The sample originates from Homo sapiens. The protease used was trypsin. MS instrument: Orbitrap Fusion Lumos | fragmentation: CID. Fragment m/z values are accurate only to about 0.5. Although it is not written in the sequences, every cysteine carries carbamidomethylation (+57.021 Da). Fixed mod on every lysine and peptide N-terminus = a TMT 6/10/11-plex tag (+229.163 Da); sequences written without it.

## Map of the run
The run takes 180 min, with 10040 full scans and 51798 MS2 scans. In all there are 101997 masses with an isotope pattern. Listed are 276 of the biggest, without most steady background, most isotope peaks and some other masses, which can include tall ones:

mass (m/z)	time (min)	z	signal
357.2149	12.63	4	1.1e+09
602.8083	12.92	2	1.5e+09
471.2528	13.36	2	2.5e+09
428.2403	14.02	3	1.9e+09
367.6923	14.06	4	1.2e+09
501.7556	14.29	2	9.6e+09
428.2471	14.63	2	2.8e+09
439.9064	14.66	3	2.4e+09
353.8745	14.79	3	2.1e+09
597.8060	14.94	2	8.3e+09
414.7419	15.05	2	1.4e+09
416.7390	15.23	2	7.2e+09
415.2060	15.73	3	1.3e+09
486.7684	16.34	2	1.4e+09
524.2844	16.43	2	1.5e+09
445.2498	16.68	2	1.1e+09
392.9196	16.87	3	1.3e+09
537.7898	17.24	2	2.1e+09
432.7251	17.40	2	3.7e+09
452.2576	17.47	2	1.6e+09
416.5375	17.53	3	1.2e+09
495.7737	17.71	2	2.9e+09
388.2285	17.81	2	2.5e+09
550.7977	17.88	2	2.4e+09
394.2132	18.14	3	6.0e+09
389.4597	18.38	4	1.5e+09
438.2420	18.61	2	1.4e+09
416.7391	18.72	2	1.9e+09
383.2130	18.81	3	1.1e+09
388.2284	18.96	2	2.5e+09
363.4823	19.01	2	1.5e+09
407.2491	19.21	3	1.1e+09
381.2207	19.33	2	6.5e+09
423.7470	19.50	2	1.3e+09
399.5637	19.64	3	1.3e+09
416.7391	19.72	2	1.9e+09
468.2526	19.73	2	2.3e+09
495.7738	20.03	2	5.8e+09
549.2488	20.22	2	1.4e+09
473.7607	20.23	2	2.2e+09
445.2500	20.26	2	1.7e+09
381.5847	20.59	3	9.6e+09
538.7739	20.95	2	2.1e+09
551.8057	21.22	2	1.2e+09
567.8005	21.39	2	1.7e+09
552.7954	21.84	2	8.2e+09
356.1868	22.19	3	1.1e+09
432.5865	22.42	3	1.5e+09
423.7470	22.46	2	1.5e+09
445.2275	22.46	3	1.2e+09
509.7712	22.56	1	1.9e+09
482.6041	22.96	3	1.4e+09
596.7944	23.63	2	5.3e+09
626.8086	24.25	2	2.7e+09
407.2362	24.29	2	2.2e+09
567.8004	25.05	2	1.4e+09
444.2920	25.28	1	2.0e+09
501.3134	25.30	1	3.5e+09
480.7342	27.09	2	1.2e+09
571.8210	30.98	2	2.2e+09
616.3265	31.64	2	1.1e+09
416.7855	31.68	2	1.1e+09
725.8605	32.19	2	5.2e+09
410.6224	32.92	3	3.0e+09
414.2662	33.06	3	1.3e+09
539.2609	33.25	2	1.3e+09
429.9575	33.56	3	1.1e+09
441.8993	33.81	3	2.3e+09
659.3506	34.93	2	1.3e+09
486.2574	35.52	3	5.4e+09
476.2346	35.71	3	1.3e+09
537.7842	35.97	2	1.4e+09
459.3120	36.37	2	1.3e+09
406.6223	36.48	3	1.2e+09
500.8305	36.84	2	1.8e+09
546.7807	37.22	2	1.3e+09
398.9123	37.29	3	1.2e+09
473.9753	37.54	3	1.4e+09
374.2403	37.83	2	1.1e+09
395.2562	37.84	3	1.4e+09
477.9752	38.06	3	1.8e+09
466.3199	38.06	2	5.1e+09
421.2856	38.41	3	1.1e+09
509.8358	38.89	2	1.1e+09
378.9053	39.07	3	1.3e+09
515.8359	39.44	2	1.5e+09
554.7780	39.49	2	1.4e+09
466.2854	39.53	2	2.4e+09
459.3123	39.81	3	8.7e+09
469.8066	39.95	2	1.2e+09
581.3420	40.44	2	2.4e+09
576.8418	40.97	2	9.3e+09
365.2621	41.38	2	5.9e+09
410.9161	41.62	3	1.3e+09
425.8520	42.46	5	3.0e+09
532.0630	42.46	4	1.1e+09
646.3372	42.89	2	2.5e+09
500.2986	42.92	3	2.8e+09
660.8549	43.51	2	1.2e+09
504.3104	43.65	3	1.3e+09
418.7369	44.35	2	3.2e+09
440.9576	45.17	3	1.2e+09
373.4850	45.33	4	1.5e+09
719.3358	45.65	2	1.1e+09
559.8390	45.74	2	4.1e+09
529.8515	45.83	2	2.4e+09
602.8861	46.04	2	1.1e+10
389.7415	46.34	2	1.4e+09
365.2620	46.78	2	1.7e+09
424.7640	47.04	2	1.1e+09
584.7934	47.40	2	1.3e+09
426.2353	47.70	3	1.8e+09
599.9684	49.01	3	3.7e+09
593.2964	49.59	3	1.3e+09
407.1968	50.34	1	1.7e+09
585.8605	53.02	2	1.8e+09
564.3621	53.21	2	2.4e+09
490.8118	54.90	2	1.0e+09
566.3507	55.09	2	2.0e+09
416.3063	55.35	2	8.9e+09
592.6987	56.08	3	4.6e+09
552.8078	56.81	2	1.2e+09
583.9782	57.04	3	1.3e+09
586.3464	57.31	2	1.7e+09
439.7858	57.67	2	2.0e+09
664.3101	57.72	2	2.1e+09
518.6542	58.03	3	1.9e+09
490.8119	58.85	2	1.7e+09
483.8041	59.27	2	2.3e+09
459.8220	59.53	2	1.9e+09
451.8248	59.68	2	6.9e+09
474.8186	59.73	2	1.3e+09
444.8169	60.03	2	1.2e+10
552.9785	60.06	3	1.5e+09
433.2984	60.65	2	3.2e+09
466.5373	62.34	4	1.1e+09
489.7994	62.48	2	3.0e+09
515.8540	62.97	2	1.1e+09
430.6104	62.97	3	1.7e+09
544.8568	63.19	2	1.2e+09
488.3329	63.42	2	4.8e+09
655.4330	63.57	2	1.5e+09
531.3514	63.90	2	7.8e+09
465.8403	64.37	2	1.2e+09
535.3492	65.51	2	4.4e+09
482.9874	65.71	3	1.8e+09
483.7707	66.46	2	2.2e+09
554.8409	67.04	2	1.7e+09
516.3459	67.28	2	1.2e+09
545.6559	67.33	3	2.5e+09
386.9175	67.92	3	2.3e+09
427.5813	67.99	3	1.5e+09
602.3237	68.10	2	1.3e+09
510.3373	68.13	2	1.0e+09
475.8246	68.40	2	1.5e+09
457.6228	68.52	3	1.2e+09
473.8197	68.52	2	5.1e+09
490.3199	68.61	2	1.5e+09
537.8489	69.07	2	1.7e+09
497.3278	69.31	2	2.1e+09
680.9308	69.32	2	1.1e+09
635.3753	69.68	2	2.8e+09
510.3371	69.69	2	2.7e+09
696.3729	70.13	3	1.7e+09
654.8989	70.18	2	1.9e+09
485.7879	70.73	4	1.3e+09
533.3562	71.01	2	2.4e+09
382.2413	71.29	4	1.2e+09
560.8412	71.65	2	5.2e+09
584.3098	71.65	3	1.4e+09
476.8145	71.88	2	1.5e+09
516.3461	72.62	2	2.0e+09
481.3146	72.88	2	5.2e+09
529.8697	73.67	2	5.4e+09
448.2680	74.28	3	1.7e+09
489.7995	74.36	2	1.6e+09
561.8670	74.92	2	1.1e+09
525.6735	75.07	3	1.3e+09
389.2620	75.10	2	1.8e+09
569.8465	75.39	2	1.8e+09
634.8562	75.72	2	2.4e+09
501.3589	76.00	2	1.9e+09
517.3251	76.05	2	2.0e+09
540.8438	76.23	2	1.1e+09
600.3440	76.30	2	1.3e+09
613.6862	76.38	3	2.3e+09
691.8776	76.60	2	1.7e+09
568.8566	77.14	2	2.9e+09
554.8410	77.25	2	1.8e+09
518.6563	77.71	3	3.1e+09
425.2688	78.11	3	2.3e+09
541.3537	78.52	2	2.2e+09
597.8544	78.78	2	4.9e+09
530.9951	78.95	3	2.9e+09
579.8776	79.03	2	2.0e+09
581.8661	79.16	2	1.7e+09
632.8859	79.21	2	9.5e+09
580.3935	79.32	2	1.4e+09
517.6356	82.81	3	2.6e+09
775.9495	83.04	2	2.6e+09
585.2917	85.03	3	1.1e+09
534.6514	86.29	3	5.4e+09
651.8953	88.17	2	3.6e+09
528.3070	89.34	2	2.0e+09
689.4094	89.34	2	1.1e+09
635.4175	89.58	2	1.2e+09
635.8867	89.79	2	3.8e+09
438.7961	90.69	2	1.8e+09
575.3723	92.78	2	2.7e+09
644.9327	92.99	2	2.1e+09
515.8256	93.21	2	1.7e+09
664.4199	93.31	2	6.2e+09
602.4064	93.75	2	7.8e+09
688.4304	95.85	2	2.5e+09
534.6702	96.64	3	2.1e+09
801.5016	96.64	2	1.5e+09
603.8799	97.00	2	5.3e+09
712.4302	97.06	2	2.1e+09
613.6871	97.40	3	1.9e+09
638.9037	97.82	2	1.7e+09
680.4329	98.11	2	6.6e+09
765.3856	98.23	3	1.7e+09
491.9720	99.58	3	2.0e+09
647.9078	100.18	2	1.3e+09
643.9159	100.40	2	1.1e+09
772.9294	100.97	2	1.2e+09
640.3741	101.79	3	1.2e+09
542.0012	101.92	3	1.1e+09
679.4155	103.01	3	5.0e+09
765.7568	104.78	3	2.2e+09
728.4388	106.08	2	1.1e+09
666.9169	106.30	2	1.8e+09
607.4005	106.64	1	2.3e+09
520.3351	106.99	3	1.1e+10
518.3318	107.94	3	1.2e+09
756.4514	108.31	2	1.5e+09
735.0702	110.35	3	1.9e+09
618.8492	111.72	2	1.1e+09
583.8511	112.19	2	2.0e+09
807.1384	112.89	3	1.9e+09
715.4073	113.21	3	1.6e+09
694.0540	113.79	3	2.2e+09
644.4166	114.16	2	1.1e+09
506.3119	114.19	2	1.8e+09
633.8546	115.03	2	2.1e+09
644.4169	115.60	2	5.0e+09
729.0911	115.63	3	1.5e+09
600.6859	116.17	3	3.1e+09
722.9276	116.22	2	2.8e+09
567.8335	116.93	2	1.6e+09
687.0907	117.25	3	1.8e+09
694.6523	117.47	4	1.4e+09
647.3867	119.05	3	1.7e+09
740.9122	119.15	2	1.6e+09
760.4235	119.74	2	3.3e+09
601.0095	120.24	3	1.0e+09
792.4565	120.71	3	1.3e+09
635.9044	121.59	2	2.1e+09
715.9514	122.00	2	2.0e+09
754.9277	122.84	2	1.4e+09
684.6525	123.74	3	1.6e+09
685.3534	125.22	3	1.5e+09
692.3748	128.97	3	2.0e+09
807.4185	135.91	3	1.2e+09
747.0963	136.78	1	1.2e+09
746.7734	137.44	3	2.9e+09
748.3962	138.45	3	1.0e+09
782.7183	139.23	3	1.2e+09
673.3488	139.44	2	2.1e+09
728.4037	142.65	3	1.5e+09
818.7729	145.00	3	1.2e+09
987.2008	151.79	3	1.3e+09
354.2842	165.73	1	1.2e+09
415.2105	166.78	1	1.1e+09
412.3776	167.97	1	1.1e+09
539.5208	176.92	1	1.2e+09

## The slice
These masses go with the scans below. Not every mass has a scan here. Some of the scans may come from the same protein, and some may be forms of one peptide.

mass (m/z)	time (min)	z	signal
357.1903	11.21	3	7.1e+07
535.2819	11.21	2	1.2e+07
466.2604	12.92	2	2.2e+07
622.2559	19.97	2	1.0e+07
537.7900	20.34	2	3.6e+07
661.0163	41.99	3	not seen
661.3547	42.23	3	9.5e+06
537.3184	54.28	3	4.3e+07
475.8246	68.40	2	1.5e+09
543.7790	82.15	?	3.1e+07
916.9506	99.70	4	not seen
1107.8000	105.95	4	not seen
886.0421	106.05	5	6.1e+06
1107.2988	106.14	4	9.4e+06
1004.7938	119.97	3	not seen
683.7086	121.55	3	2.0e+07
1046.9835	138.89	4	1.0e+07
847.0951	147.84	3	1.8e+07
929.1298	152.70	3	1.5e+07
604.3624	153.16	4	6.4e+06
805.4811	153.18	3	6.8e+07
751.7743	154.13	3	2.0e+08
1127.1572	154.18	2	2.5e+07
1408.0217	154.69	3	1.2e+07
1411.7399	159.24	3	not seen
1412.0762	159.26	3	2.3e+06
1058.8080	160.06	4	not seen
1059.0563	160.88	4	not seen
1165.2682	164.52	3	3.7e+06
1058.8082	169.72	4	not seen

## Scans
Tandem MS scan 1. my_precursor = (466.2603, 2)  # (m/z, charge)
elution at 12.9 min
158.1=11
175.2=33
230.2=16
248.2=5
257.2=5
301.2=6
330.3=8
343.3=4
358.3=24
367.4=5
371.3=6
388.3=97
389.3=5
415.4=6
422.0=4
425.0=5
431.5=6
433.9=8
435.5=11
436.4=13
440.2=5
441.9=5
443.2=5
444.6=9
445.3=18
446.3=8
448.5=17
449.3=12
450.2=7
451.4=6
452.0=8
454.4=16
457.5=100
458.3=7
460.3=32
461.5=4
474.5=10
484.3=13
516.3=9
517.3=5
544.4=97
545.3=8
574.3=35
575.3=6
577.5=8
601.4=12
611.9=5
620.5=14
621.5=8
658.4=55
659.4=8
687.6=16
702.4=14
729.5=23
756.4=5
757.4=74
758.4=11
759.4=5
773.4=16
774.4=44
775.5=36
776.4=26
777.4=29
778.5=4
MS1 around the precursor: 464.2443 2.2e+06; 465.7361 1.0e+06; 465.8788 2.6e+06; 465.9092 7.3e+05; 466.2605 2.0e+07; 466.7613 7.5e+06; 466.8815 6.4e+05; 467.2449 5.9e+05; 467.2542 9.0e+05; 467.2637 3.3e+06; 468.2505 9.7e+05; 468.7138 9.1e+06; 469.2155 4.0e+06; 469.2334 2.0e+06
Peptide matches:
1. QGEGGVR (firm)
What each peak is: 175.2 -> y1, 388.3 -> y4, 574.3 -> y6, 358.3 -> b1, 415.4 -> b2, 544.4 -> b3, 601.4 -> b4, 658.4 -> b5, 757.4 -> b6, 158.1 -> y1-NH3, 257.2 -> y2-NH3, 371.3 -> y4-NH3, 330.3 -> a1, 516.3 -> a3, 729.5 -> a6, 457.5 -> prec-H2O++, 389.3 -> y4 iso1, 545.3 -> b3 iso1, 575.3 -> y6 iso1, 659.4 -> b5 iso1, 758.4 -> b6 iso1

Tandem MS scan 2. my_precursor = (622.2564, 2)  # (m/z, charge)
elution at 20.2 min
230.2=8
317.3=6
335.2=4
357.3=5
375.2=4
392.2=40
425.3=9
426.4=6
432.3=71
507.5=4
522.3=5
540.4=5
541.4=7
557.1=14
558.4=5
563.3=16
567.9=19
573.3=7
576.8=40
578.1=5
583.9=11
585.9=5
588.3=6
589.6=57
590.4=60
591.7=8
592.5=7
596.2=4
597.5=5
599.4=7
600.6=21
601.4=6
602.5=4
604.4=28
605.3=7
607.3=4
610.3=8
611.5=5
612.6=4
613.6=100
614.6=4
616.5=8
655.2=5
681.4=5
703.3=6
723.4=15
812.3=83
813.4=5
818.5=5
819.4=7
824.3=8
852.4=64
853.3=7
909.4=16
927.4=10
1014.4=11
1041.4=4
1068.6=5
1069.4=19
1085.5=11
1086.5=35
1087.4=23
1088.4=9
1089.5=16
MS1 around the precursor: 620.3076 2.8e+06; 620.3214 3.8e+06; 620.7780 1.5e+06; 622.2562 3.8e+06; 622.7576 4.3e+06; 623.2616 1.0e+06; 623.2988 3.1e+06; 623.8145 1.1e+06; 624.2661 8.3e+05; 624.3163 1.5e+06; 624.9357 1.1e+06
Peptide matches:
1. SDMCEGCR (firm)
What each peak is: 335.2 -> y2, 392.2 -> y3, 812.3 -> y6, 927.4 -> y7, 317.3 -> b1, 432.3 -> b2, 563.3 -> b3, 723.4 -> b4, 852.4 -> b5, 909.4 -> b6, 1069.4 -> b7, 375.2 -> y3-NH3, 824.3 -> a5, 1041.4 -> a7, 613.6 -> prec-H2O++, 813.4 -> y6 iso1, 853.3 -> b5 iso1

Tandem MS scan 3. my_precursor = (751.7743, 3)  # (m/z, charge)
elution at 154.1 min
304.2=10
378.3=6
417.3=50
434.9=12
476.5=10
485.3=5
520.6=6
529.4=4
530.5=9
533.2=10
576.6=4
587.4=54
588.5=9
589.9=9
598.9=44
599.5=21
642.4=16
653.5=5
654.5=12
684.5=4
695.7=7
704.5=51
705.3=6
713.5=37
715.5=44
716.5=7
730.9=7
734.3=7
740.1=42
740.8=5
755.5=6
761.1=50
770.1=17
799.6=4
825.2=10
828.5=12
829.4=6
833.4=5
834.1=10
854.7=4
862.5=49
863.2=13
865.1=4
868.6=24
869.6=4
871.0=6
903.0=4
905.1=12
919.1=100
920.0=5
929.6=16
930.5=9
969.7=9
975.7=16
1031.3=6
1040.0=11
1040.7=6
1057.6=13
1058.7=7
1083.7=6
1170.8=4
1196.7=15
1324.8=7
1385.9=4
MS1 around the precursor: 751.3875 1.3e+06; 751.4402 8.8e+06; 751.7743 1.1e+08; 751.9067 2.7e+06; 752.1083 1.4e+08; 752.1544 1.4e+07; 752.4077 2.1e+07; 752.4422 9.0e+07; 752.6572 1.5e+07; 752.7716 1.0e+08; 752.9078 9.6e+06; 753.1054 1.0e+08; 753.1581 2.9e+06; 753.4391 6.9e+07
Peptide matches:
1. GQNLLLTNLQTIQGILER (firm)
What each peak is: 304.2 -> y2, 417.3 -> y3, 530.5 -> y4, 587.4 -> y5, 715.5 -> y6, 828.5 -> y7, 929.6 -> y8, 1057.6 -> y9, 1170.8 -> y10, 1385.9 -> y12, 863.2 -> y15++, 642.4 -> b4, 755.5 -> b5, 868.6 -> b6, 434.9 -> b6++, 969.7 -> b7, 1083.7 -> b8, 1196.7 -> b9, 598.9 -> b9++, 1324.8 -> b10, 713.5 -> b11++, 770.1 -> b12++, 834.1 -> b13++, 862.5 -> b14++, 919.1 -> b15++, 1040.0 -> b17++, 684.5 -> y12-H2O++, 589.9 -> b9-H2O++, 704.5 -> b11-H2O++, 761.1 -> b12-H2O++, 825.2 -> b13-H2O++, 1031.3 -> b17-H2O++, 588.5 -> y5 iso1, 716.5 -> y6 iso1, 829.4 -> y7 iso1, 869.6 -> b6 iso1, 930.5 -> y8 iso1, 1058.7 -> y9 iso1

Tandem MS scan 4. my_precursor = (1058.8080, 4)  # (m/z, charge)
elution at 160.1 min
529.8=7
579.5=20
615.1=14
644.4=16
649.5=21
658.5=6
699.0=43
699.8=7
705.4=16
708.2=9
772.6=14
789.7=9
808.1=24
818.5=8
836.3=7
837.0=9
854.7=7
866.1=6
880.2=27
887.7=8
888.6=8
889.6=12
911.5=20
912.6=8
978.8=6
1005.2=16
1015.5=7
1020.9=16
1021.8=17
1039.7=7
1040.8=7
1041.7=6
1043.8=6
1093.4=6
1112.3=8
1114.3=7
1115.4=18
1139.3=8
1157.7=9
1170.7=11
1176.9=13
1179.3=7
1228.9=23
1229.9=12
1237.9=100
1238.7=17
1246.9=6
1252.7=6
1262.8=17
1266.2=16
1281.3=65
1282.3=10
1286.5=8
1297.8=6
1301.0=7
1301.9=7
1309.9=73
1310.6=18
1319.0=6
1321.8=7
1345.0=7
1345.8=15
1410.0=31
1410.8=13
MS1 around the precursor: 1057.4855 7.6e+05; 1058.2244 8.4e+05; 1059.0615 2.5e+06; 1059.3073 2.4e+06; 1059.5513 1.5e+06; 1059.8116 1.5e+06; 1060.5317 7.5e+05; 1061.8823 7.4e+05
Peptide matches:
1. WDIPGIFVASVEAGSPAEFSQLQVDDEIIAINNTK (good)
What each peak is: 705.4 -> y4, 818.5 -> y5, 889.6 -> y6, 1015.5 -> y16++, 1237.9 -> y20++, 1281.3 -> y21++, 1309.9 -> y22++, 1410.0 -> y24++, 644.4 -> b3, 911.5 -> b6, 1157.7 -> b8, 579.5 -> b8++, 772.6 -> b12++, 808.1 -> b13++, 880.2 -> b15++, 1266.2 -> b22++, 1297.8 -> b10-H2O, 912.6 -> b6 iso1

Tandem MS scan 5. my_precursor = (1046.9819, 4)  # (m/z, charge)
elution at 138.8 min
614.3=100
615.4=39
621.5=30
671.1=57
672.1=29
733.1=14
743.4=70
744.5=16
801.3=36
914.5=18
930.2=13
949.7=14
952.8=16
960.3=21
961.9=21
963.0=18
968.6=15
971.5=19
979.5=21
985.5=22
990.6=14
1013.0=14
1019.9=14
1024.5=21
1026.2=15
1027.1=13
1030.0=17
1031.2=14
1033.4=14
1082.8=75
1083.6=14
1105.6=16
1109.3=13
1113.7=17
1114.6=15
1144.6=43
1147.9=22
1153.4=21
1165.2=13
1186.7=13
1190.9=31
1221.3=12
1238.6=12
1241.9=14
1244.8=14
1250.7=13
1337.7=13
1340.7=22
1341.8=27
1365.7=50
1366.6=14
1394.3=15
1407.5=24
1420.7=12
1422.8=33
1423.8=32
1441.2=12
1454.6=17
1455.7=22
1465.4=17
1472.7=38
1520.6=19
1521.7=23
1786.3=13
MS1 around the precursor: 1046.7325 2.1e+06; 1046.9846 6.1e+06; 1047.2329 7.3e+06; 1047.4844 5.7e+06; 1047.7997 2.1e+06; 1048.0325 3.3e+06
Peptide matches:
1. EELAELAQQVNPEEIQLGEDEDEDEMDLEPNEVR selected as M+1 (fair)
2. EELAELAQQVN(deam)PEEIQLGEDEDEDEMDLEPNEVR (speculative)
What each peak is, assuming the first: 614.3 -> y5, 743.4 -> y6, 971.5 -> y8, 1365.7 -> y23++, 1422.8 -> y24++, 801.3 -> b5, 914.5 -> b6, 985.5 -> b7, 1340.7 -> b10, 671.1 -> b10++, 1454.6 -> b11, 1082.8 -> b17++, 615.4 -> y5 iso1, 744.5 -> y6 iso1

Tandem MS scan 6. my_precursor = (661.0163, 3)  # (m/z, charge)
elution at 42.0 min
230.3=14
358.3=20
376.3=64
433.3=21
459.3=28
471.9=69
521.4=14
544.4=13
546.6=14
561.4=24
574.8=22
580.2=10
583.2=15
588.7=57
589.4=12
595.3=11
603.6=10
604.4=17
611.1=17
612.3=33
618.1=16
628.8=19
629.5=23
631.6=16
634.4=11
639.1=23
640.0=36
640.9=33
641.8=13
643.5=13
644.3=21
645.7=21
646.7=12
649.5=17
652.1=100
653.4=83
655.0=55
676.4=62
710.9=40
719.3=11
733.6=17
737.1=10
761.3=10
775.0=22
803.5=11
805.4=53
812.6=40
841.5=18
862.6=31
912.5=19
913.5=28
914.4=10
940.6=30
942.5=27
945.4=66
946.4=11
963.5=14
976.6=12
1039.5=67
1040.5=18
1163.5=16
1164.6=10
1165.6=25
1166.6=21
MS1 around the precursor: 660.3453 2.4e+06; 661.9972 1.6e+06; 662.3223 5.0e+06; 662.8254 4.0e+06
Peptide matches:
1. QPQEEVVHEDQGK (firm)
What each peak is: 376.3 -> y1, 433.3 -> y2, 561.4 -> y3, 676.4 -> y4, 805.4 -> y5, 942.5 -> y6, 471.9 -> y6++, 521.4 -> y7++, 812.6 -> y12++, 358.3 -> b1, 841.5 -> b5, 940.6 -> b6, 1039.5 -> b7, 588.7 -> b8++, 653.4 -> b9++, 710.9 -> b10++, 775.0 -> b11++, 803.5 -> b12++ or y12-H2O++, 655.0 -> prec-H2O+++, 1040.5 -> b7 iso1

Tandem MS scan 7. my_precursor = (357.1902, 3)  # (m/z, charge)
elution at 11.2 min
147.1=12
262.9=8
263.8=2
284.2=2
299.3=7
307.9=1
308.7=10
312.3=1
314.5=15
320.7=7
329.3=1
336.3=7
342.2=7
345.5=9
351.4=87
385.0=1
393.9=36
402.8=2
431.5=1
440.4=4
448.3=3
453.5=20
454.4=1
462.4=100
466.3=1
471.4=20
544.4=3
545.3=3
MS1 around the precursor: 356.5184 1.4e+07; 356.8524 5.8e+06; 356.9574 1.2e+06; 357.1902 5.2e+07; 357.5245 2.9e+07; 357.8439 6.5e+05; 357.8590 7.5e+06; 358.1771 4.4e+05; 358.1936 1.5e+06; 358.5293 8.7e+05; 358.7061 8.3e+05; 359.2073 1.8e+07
Peptide matches:
1. RVEGDHQ (good)
What each peak is: 147.1 -> y1, 336.3 -> b4++, 393.9 -> b5++, 462.4 -> b6++, 308.7 -> b6+++, 453.5 -> b6-H2O++, 351.4 -> prec-H2O+++

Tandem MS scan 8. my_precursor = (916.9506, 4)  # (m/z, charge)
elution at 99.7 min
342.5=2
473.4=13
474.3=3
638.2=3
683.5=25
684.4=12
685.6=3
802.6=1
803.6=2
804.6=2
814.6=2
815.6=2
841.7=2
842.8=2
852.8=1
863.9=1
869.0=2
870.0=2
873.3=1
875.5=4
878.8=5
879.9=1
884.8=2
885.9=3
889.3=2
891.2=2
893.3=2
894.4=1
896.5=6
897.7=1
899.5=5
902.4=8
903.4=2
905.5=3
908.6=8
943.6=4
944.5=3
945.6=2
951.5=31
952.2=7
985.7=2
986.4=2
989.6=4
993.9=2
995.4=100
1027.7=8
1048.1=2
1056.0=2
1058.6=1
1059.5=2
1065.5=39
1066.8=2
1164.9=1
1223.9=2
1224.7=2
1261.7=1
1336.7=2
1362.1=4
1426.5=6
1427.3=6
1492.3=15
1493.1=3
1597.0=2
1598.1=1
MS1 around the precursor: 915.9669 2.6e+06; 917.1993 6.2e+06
Peptide matches:
1. RTREEEEDSTIEASDQVSDDTVEMPLPK (good)
What each peak is: 473.4 -> y2, 683.5 -> y4, 814.6 -> y5, 943.6 -> y6, 989.6 -> b15++, 841.7 -> b20+++, 1362.1 -> b22++, 908.6 -> b22+++, 1426.5 -> b23++, 951.5 -> b23+++, 902.4 -> y14++ or b22-H2O+++, 474.3 -> y2 iso1, 684.4 -> y4 iso1, 815.6 -> y5 iso1, 944.5 -> y6 iso1

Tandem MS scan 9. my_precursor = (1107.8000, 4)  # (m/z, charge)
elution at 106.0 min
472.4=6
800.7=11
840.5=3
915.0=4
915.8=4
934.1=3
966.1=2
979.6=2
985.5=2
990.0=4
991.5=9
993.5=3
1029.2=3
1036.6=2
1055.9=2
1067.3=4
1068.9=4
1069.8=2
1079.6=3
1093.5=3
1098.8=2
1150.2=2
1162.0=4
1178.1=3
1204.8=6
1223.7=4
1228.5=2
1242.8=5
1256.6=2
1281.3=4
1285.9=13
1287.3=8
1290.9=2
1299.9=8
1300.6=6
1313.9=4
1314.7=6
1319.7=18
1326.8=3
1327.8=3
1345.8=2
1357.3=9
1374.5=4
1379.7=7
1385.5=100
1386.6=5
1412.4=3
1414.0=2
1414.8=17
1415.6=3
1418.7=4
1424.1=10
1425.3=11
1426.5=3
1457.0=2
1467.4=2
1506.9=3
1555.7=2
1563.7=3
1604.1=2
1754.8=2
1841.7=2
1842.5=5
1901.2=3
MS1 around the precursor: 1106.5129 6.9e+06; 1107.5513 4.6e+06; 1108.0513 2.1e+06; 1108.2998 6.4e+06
Peptide matches:
1. ELPPPSEEIKTGEDEDEEDNDALLKENESPDVR selected as M+2 (fair)
2. ELPPPSEEIKTGEDEDEEDN(deam)DALLKENESPDVR selected as M+1 (speculative)
What each peak is, assuming the first: 800.7 -> y12++, 915.0 -> y14++, 1223.7 -> y19++, 1281.3 -> y20++, 1345.8 -> y21++, 472.4 -> b2, 979.6 -> b7, 840.5 -> b11++, 991.5 -> b14++, 1299.9 -> b19++

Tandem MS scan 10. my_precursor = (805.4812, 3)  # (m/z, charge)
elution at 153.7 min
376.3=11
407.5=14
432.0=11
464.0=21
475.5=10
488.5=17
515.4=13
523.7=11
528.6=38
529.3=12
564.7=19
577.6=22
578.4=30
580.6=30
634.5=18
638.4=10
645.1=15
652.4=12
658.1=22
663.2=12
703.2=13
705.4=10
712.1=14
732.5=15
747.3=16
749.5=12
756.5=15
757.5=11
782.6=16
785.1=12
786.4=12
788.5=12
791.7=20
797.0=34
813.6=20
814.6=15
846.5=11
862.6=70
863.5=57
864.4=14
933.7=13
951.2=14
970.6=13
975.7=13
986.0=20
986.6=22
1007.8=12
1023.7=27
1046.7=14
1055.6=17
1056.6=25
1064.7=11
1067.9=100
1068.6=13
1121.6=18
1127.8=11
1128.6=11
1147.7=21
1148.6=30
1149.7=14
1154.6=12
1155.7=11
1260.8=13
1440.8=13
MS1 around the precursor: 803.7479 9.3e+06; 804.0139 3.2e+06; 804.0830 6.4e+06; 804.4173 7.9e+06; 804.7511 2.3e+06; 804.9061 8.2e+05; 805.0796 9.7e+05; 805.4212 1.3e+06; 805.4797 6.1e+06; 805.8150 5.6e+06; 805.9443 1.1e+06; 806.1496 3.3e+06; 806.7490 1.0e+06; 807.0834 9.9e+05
Peptide matches:
1. LAQTLGLEVLGDIPLHLNIR (good)
What each peak is: 515.4 -> y4, 652.4 -> y5, 862.6 -> y7, 432.0 -> y7++, 975.7 -> y8, 488.5 -> y8++, 1147.7 -> y10, 1260.8 -> y11, 756.5 -> b5, 813.6 -> b6, 1055.6 -> b8, 528.6 -> b8++, 1154.6 -> b9, 663.2 -> b11++, 634.5 -> b10++ or y5-H2O

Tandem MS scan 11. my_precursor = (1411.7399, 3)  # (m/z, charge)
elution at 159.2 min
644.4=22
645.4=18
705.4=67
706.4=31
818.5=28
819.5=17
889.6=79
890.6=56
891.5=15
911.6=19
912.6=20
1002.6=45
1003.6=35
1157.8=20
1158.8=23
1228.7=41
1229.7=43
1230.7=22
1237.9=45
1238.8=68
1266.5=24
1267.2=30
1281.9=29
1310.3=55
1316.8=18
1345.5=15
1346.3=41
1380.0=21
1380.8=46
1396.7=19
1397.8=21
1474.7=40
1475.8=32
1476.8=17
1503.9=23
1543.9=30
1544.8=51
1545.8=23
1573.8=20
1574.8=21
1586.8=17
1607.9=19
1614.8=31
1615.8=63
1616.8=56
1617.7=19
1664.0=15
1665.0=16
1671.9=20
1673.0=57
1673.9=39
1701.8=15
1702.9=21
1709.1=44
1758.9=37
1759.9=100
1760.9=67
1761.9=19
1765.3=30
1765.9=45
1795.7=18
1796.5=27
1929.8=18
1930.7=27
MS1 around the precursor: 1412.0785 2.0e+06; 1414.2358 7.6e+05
Peptide matches:
1. WDIPGIFVASVEAGSPAEFSQLQVDDEIIAINNTK selected as M+1 (speculative)
2. WDIPGIFVASVEAGSPAEFSQLQ(deam)VDDEIIAINNTK (speculative)
3. WDIPGIFVASVEAGSPAEFSQ(deam)LQVDDEIIAINNTK (speculative)
4. WDIPGIFVASVEAGSPAEFSQLQVDDEIIAIN(deam)NTK (speculative)
What each peak is, assuming the first: 705.4 -> y4, 818.5 -> y5, 889.6 -> y6, 1002.6 -> y7, 1474.7 -> y11, 1573.8 -> y12, 1701.8 -> y13, 1237.9 -> y20++, 1345.5 -> y23++, 644.4 -> b3, 911.6 -> b6, 1157.8 -> b8, 1228.7 -> b9, 1543.9 -> b12, 1614.8 -> b13, 1671.9 -> b14, 1758.9 -> b15, 1266.5 -> b22++, 1380.0 -> b24++, 1615.8 -> b28++, 1396.7 -> b11-H2O, 706.4 -> y4 iso1, 819.5 -> y5 iso1, 890.6 -> y6 iso1, 1003.6 -> y7 iso1, 1475.8 -> y11 iso1, 1574.8 -> y12 iso1

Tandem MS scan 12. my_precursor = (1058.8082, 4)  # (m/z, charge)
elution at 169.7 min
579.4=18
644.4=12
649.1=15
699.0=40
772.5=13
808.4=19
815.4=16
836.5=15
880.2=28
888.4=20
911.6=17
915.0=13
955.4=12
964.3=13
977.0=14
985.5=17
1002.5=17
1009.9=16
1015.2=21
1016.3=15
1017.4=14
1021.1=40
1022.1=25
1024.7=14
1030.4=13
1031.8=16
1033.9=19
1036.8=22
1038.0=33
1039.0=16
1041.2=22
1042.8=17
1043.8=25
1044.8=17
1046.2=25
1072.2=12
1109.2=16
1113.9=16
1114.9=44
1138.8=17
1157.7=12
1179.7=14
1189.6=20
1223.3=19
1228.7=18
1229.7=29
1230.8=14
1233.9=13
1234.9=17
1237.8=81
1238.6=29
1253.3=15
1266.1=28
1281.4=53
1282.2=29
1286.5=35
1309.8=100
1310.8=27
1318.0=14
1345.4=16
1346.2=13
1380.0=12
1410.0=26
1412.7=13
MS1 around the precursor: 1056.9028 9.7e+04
Same precursor as scan 4, but 10 min later. Recurring here: scan 4's b3, b6, b8, b22++, y20++, y21++, y22++ and y24++.
Peptide matches:
1. WDIPGIFVASVEAGSPAEFSQLQVDDEIIAINNTK (good)
What each peak is: 1002.5 -> y7, 1237.8 -> y20++, 1281.4 -> y21++, 1309.8 -> y22++, 1345.4 -> y23++, 1410.0 -> y24++, 644.4 -> b3, 911.6 -> b6, 1157.7 -> b8, 1228.7 -> b9, 964.3 -> b17++, 1266.1 -> b22++, 1380.0 -> b24++

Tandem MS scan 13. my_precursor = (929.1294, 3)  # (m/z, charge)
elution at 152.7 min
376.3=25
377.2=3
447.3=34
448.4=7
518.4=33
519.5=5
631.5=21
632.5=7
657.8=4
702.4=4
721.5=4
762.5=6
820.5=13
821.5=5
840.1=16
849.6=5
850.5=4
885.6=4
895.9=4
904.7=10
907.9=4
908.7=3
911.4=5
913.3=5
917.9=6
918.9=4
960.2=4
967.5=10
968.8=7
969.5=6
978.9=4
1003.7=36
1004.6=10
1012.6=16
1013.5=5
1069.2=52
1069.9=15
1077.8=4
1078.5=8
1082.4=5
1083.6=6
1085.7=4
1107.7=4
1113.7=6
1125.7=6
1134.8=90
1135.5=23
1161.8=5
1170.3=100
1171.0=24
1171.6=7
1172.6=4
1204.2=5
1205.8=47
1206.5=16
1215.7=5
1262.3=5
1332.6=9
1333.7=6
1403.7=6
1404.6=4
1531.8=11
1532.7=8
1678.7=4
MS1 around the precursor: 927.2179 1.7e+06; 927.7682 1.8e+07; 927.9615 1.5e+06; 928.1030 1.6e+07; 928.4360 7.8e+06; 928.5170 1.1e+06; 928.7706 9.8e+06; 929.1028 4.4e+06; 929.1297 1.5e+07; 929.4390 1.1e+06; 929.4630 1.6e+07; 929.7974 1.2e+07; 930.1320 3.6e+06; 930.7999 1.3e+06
Peptide matches:
1. DFTQVFDSYAQFEESMIAAK (firm)
What each peak is: 376.3 -> y1, 447.3 -> y2, 518.4 -> y3, 631.5 -> y4, 762.5 -> y5, 849.6 -> y6, 1107.7 -> y8, 721.5 -> b4, 820.5 -> b5, 967.5 -> b6, 1082.4 -> b7, 1332.6 -> b9, 1403.7 -> b10, 702.4 -> b10++, 1531.8 -> b11, 1678.7 -> b12, 840.1 -> b12++, 904.7 -> b13++, 1012.6 -> b15++, 1134.8 -> b17++, 1170.3 -> b18++, 1205.8 -> b19++, 1003.7 -> b15-H2O++, 1069.2 -> b16-H2O++, 377.2 -> y1 iso1, 448.4 -> y2 iso1, 519.5 -> y3 iso1, 632.5 -> y4 iso1, 821.5 -> b5 iso1, 1333.7 -> b9 iso1, 1404.6 -> b10 iso1, 1532.7 -> b11 iso1

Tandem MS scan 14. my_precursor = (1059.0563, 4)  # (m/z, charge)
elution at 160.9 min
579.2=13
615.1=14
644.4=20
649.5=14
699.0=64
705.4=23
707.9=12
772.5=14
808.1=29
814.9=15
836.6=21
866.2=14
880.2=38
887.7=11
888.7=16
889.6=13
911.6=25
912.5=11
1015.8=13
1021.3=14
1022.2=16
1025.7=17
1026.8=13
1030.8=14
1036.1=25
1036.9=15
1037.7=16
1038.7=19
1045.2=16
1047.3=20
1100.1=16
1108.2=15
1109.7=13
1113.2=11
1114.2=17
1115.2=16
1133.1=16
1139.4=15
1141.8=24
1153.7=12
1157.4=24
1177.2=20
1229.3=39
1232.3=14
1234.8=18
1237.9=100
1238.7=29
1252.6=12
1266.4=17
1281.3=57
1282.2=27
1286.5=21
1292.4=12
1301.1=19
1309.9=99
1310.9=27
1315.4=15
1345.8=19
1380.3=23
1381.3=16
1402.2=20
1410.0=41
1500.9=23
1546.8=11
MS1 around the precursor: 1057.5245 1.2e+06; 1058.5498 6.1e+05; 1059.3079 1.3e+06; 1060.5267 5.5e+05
Peptide matches:
1. WDIPGIFVASVEAGSPAEFSQLQVDDEIIAINNTK selected as M+1 (fair)
2. WDIPGIFVASVEAGSPAEFSQLQ(deam)VDDEIIAINNTK (speculative)
3. WDIPGIFVASVEAGSPAEFSQ(deam)LQVDDEIIAINNTK (speculative)
What each peak is, assuming the first: 705.4 -> y4, 1015.8 -> y16++, 1153.7 -> y18++, 1237.9 -> y20++, 1281.3 -> y21++, 1309.9 -> y22++, 1410.0 -> y24++, 644.4 -> b3, 911.6 -> b6, 880.2 -> b15++, 1266.4 -> b22++, 912.5 -> b6 iso1

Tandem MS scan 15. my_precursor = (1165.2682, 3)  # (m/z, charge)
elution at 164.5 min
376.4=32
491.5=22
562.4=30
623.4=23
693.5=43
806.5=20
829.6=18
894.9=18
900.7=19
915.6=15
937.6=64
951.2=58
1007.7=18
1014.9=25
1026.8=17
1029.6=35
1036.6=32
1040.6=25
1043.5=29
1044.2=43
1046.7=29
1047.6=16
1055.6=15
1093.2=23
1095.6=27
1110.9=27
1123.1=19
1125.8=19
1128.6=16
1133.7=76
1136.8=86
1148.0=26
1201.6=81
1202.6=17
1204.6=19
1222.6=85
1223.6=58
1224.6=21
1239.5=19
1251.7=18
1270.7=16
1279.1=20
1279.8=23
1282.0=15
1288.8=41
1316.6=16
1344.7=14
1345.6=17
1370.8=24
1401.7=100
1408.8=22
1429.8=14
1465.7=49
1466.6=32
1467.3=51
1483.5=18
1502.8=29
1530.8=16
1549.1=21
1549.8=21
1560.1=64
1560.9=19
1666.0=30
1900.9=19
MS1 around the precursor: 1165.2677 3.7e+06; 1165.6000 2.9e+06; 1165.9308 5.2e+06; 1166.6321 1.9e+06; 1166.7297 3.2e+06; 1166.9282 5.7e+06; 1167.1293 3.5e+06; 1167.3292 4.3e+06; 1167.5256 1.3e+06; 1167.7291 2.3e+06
Peptide matches:
1. STNLLAAETASLEEQLQGWGEVMLMADK (firm)
What each peak is: 376.4 -> y1, 562.4 -> y3, 693.5 -> y4, 806.5 -> y5, 937.6 -> y6, 1036.6 -> y7, 1222.6 -> y9, 1408.8 -> y10, 1465.7 -> y11, 829.6 -> b6, 900.7 -> b7, 1029.6 -> b8, 1201.6 -> b10, 1288.8 -> b11, 1530.8 -> b13, 894.9 -> b15++, 1900.9 -> b16, 951.2 -> b16++, 1014.9 -> b17++, 1043.5 -> b18++, 1136.8 -> b19++, 1279.1 -> b22++, 1344.7 -> b23++, 1560.1 -> b27++, 1204.6 -> y9-H2O, 1202.6 -> b10 iso1, 1223.6 -> y9 iso1, 1466.6 -> y11 iso1

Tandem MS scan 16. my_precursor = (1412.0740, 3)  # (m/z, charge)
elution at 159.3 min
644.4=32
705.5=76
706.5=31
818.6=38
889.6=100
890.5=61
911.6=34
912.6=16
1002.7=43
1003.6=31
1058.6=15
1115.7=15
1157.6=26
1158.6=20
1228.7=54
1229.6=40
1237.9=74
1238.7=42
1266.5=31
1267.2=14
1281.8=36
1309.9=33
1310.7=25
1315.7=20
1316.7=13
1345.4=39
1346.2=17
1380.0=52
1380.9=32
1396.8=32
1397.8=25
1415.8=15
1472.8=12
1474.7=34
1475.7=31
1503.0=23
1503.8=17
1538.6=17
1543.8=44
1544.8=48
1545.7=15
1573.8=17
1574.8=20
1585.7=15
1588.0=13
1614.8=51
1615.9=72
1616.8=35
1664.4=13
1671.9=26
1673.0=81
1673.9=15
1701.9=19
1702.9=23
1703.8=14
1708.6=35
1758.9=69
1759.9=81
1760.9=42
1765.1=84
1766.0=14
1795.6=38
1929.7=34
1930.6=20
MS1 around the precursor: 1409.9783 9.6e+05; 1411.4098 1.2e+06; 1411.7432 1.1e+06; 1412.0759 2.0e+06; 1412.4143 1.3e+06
Peptide matches:
1. WDIPGIFVASVEAGSPAEFSQLQ(deam)VDDEIIAINNTK selected as M+1 (speculative)
2. WDIPGIFVASVEAGSPAEFSQ(deam)LQVDDEIIAINNTK selected as M+1 (speculative)
3. WDIPGIFVASVEAGSPAEFSQLQVDDEIIAINNTK selected as M+2 (speculative)
What each peak is, assuming the first: 705.5 -> y4, 818.6 -> y5, 889.6 -> y6, 1002.7 -> y7, 1115.7 -> y8, 1474.7 -> y11, 1573.8 -> y12, 1702.9 -> y13, 1281.8 -> y21++, 1538.6 -> y27++, 1795.6 -> y32++, 644.4 -> b3, 911.6 -> b6, 1058.6 -> b7, 1157.6 -> b8, 1228.7 -> b9, 1315.7 -> b10, 1543.8 -> b12, 1614.8 -> b13, 1671.9 -> b14, 1758.9 -> b15, 1266.5 -> b22++, 1380.0 -> b24++, 1673.0 -> b29++, 1708.6 -> b30++, 1765.1 -> b31++, 1929.7 -> b34++, 1396.8 -> b11-H2O, 706.5 -> y4 iso1, 890.5 -> y6 iso1, 912.6 -> b6 iso1, 1003.6 -> y7 iso1, 1158.6 -> b8 iso1, 1229.6 -> b9 iso1, 1316.7 -> b10 iso1, 1397.8 -> b11-H2O iso1, 1475.7 -> y11 iso1, 1544.8 -> b12 iso1, 1574.8 -> y12 iso1, 1703.8 -> y13 iso1, 1759.9 -> b15 iso1

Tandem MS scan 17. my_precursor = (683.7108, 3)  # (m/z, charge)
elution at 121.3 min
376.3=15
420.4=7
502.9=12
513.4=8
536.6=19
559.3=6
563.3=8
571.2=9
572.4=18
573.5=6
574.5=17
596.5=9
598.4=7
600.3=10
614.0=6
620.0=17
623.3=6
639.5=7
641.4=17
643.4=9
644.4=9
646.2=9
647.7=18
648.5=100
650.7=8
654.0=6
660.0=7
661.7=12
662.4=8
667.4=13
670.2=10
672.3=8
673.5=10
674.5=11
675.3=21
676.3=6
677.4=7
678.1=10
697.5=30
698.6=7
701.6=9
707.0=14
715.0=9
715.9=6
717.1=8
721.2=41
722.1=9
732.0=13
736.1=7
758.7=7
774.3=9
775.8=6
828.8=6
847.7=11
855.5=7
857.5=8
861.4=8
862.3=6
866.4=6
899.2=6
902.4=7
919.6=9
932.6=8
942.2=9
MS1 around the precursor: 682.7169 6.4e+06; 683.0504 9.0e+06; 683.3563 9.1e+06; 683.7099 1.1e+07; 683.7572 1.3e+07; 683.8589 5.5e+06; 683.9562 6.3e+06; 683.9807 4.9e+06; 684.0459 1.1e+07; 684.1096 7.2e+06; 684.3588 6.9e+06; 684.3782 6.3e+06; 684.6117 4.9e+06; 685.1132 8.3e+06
Peptide matches:
1. DQLASIFLACTSHK (good)
What each peak is: 376.3 -> y1, 513.4 -> y2, 600.3 -> y3, 701.6 -> y4, 861.4 -> y5, 932.6 -> y6, 857.5 -> b6, 502.9 -> b7++, 639.5 -> b4-H2O

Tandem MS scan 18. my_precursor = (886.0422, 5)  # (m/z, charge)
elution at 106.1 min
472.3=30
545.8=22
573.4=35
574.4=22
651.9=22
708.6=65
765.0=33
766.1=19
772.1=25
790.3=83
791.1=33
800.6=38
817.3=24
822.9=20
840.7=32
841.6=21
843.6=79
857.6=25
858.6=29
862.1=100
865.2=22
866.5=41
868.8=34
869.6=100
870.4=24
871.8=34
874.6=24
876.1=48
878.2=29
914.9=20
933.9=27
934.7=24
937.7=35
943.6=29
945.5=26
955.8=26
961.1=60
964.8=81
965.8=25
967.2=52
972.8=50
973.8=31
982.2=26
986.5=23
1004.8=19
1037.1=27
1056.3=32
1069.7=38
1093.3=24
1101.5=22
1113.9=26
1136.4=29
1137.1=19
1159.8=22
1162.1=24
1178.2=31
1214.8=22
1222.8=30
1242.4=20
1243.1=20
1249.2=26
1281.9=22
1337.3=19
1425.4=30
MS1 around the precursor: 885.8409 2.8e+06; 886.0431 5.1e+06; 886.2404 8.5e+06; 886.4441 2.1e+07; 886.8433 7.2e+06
Peptide matches:
1. ELPPPSEEIKTGEDEDEEDNDALLKENESPDVR (firm)
What each peak is: 573.4 -> y5, 945.5 -> y8, 651.9 -> y9++, 708.6 -> y10++, 765.0 -> y11++, 800.6 -> y12++, 1037.1 -> y16++, 1101.5 -> y17++, 472.3 -> b2, 790.3 -> b10++, 840.7 -> b11++, 1242.4 -> b18++ or b27+++

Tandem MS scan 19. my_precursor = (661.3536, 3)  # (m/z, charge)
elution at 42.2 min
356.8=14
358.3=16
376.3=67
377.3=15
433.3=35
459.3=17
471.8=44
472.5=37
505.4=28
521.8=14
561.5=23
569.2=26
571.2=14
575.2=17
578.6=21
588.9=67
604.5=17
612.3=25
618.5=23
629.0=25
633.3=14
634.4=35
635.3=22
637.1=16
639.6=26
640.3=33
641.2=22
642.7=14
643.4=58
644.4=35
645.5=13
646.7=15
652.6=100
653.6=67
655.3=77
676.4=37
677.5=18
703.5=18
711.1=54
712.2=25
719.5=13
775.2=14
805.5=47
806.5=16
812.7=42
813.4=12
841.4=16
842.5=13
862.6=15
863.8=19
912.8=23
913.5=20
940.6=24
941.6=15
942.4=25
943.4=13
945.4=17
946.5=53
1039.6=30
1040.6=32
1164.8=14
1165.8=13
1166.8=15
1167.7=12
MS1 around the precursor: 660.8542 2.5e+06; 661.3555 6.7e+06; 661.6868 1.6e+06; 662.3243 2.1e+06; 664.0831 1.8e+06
Peptide matches:
1. QPQEEVVHEDQGK selected as M+1 (firm)
What each peak is: 376.3 -> y1, 433.3 -> y2, 561.5 -> y3, 676.4 -> y4, 805.5 -> y5, 942.4 -> y6, 471.8 -> y6++, 812.7 -> y12++, 358.3 -> b1, 841.4 -> b5, 940.6 -> b6, 1039.6 -> b7, 588.9 -> b8++, 711.1 -> b10++, 775.2 -> b11++, 655.3 -> prec-H2O+++, 377.3 -> y1 iso1, 677.5 -> y4 iso1, 806.5 -> y5 iso1, 941.6 -> b6 iso1, 943.4 -> y6 iso1

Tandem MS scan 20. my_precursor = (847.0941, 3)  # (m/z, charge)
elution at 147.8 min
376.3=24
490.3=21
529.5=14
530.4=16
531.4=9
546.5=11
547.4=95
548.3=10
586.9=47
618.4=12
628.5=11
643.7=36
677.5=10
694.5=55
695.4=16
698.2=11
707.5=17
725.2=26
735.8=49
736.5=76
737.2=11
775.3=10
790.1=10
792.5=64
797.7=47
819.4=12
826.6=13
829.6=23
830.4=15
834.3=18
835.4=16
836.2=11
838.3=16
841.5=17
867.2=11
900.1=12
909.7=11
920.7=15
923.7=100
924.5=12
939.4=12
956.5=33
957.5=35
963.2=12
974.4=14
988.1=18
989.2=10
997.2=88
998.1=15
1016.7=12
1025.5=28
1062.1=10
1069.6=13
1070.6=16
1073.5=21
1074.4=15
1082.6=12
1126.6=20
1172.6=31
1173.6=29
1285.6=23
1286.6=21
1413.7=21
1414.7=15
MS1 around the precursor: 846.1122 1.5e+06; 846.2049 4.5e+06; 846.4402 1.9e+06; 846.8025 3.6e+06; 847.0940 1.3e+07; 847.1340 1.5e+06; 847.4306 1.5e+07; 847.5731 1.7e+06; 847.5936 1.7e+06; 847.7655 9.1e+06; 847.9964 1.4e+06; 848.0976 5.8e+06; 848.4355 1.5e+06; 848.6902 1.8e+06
Peptide matches:
1. YDFDSSEVLQGLDFFGNK (firm)
What each peak is: 376.3 -> y1, 490.3 -> y2, 547.4 -> y3, 694.5 -> y4, 841.5 -> y5, 956.5 -> y6, 1069.6 -> y7, 1126.6 -> y8, 1073.5 -> b7, 1172.6 -> b8, 586.9 -> b8++, 1285.6 -> b9, 643.7 -> b9++, 1413.7 -> b10, 707.5 -> b10++, 735.8 -> b11++, 792.5 -> b12++, 923.7 -> b14++, 997.2 -> b15++, 1025.5 -> b16++, 1082.6 -> b17++, 530.4 -> y3-NH3, 988.1 -> b15-H2O++, 1016.7 -> y16++ or b16-H2O++, 548.3 -> y3 iso1, 695.4 -> y4 iso1, 1074.4 -> b7 iso1, 1173.6 -> b8 iso1, 1286.6 -> b9 iso1, 1414.7 -> b10 iso1

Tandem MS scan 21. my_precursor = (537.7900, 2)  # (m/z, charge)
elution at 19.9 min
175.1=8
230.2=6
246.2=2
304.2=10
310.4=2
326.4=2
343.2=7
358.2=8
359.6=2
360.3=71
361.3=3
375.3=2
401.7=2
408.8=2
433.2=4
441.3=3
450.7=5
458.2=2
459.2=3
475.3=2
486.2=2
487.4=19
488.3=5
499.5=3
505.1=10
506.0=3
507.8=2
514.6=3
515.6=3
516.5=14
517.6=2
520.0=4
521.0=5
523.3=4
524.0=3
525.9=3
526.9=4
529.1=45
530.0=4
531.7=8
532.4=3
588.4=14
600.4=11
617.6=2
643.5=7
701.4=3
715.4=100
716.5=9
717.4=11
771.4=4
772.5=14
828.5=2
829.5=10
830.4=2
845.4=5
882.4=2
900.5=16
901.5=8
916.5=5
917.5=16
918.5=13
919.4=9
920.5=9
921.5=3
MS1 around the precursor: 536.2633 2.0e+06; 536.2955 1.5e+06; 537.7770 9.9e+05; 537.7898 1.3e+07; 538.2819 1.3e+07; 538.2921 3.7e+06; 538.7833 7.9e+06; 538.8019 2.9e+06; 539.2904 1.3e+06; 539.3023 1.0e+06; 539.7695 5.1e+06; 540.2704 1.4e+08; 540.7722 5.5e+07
Peptide matches:
1. QEIDNAR (firm)
What each peak is: 175.1 -> y1, 246.2 -> y2, 360.3 -> y3, 475.3 -> y4, 588.4 -> y5, 717.4 -> y6, 358.2 -> b1, 487.4 -> b2, 600.4 -> b3, 715.4 -> b4, 829.5 -> b5, 900.5 -> b6, 343.2 -> y3-NH3, 458.2 -> y4-NH3, 529.1 -> prec-H2O++, 361.3 -> y3 iso1, 488.3 -> b2 iso1, 716.5 -> b4 iso1, 830.4 -> b5 iso1, 901.5 -> b6 iso1

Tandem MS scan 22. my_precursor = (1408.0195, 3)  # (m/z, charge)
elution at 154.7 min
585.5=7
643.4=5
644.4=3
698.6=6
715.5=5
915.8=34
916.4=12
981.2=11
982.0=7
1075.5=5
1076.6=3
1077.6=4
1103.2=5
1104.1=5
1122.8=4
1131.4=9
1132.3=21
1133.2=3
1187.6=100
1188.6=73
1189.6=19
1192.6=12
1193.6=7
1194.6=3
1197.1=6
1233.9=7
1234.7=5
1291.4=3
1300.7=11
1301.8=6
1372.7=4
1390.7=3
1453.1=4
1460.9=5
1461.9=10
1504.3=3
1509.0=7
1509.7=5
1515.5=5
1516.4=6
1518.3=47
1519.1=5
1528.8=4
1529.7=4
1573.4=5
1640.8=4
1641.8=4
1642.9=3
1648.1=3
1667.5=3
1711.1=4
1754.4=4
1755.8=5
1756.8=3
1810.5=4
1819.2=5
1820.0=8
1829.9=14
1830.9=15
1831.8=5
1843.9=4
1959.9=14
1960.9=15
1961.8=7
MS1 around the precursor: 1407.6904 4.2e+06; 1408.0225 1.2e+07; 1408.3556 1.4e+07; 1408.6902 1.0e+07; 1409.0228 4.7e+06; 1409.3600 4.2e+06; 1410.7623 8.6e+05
Peptide matches: none found

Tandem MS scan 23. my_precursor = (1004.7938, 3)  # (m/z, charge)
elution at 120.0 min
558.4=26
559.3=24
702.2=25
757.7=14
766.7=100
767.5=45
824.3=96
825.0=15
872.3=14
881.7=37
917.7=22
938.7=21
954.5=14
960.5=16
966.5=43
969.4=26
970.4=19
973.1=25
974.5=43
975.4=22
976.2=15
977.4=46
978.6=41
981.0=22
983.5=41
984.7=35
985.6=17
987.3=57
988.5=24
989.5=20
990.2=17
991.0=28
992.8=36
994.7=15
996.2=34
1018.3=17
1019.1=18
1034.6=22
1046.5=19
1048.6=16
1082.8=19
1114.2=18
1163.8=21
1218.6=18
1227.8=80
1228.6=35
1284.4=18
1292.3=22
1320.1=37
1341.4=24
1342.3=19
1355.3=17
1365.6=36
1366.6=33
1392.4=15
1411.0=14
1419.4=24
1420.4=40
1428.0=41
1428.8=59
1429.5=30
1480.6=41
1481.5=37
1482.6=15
Peptide matches:
1. TVECEEGSEDDESLREMVELAAQR selected as M+1 (fair)
What each peak is: 558.4 -> y5, 917.7 -> y8, 1046.5 -> y9, 702.2 -> y12++, 766.7 -> y13++, 824.3 -> y14++, 881.7 -> y15++, 1018.3 -> y18++, 1082.8 -> y19++, 1341.4 -> y23++, 977.4 -> b6, 1034.6 -> b7, 1365.6 -> b10, 1480.6 -> b11, 983.5 -> b15++, 1227.8 -> b19++, 1284.4 -> b20++, 1320.1 -> b21++, 1355.3 -> b22++, 1419.4 -> b23++, 1366.6 -> b10 iso1, 1481.5 -> b11 iso1

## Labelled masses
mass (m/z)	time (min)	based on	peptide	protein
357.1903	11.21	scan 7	RVEGDHQ	TMOD3
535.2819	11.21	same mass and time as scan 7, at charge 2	RVEGDHQ	TMOD3
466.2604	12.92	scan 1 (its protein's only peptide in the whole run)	QGEGGVR	ZCCHC3 (rests on one peptide)
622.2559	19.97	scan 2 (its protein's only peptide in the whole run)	SDMCEGCR	FLCN (rests on one peptide)
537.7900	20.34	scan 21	QEIDNAR	HOMER1
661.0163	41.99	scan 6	QPQEEVVHEDQGK	LMO7
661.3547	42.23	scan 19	QPQEEVVHEDQGK selected as M+1	LMO7
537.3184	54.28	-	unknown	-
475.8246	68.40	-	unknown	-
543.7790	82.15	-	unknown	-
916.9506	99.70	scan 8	RTREEEEDSTIEASDQVSDDTVEMPLPK	TPR
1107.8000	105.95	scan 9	ELPPPSEEIKTGEDEDEEDNDALLKENESPDVR selected as M+2 (uncertain)	THOC1
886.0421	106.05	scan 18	ELPPPSEEIKTGEDEDEEDNDALLKENESPDVR	THOC1
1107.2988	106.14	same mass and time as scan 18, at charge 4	ELPPPSEEIKTGEDEDEEDNDALLKENESPDVR	THOC1
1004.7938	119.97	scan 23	TVECEEGSEDDESLREMVELAAQR selected as M+1 (uncertain)	CPSF3, if the peptide is right
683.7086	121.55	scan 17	DQLASIFLACTSHK	DDX52
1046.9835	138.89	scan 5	EELAELAQQVNPEEIQLGEDEDEDEMDLEPNEVR selected as M+1 (uncertain)	XAB2, if the peptide is right
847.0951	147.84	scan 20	YDFDSSEVLQGLDFFGNK	DDX52
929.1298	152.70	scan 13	DFTQVFDSYAQFEESMIAAK	XAB2
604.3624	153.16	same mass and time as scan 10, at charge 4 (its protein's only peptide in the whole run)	LAQTLGLEVLGDIPLHLNIR	NUBPL (rests on one peptide)
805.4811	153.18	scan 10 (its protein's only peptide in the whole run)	LAQTLGLEVLGDIPLHLNIR	NUBPL (rests on one peptide)
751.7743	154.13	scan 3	GQNLLLTNLQTIQGILER	TPR
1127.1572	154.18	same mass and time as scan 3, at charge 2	GQNLLLTNLQTIQGILER	TPR
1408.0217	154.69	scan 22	unknown	-
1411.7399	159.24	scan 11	WDIPGIFVASVEAGSPAEFSQLQVDDEIIAINNTK selected as M+1 (only a guess)	LMO7, if the peptide is right
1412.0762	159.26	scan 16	WDIPGIFVASVEAGSPAEFSQLQ(deam)VDDEIIAINNTK selected as M+1 (uncertain)	LMO7
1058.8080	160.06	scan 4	WDIPGIFVASVEAGSPAEFSQLQVDDEIIAINNTK	LMO7
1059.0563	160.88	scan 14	WDIPGIFVASVEAGSPAEFSQLQVDDEIIAINNTK selected as M+1 (modification uncertain)	LMO7
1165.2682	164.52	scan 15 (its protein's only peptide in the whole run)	STNLLAAETASLEEQLQGWGEVMLMADK	ARL6IP1 (rests on one peptide)
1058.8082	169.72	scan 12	WDIPGIFVASVEAGSPAEFSQLQVDDEIIAINNTK	LMO7

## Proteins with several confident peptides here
- Scans 3 and 8: 2 peptides of Nucleoprotein TPR (TPR, P12270). These scans cover residues 811-828 and 1830-1857 of its 2363 residues.
- Scans 4, 6, 12, 14, 16 and 19: 2 peptides of LIM domain only protein 7 (LMO7, Q8WWI1). These scans cover residues 1061-1095 and 1324-1336 of its 1683 residues. Scan 11 may belong here too.
- Scans 17 and 20: 2 peptides of Probable ATP-dependent RNA helicase DDX52 (DDX52, Q9Y2R4). These scans cover residues 35-52 and 333-346 of its 599 residues.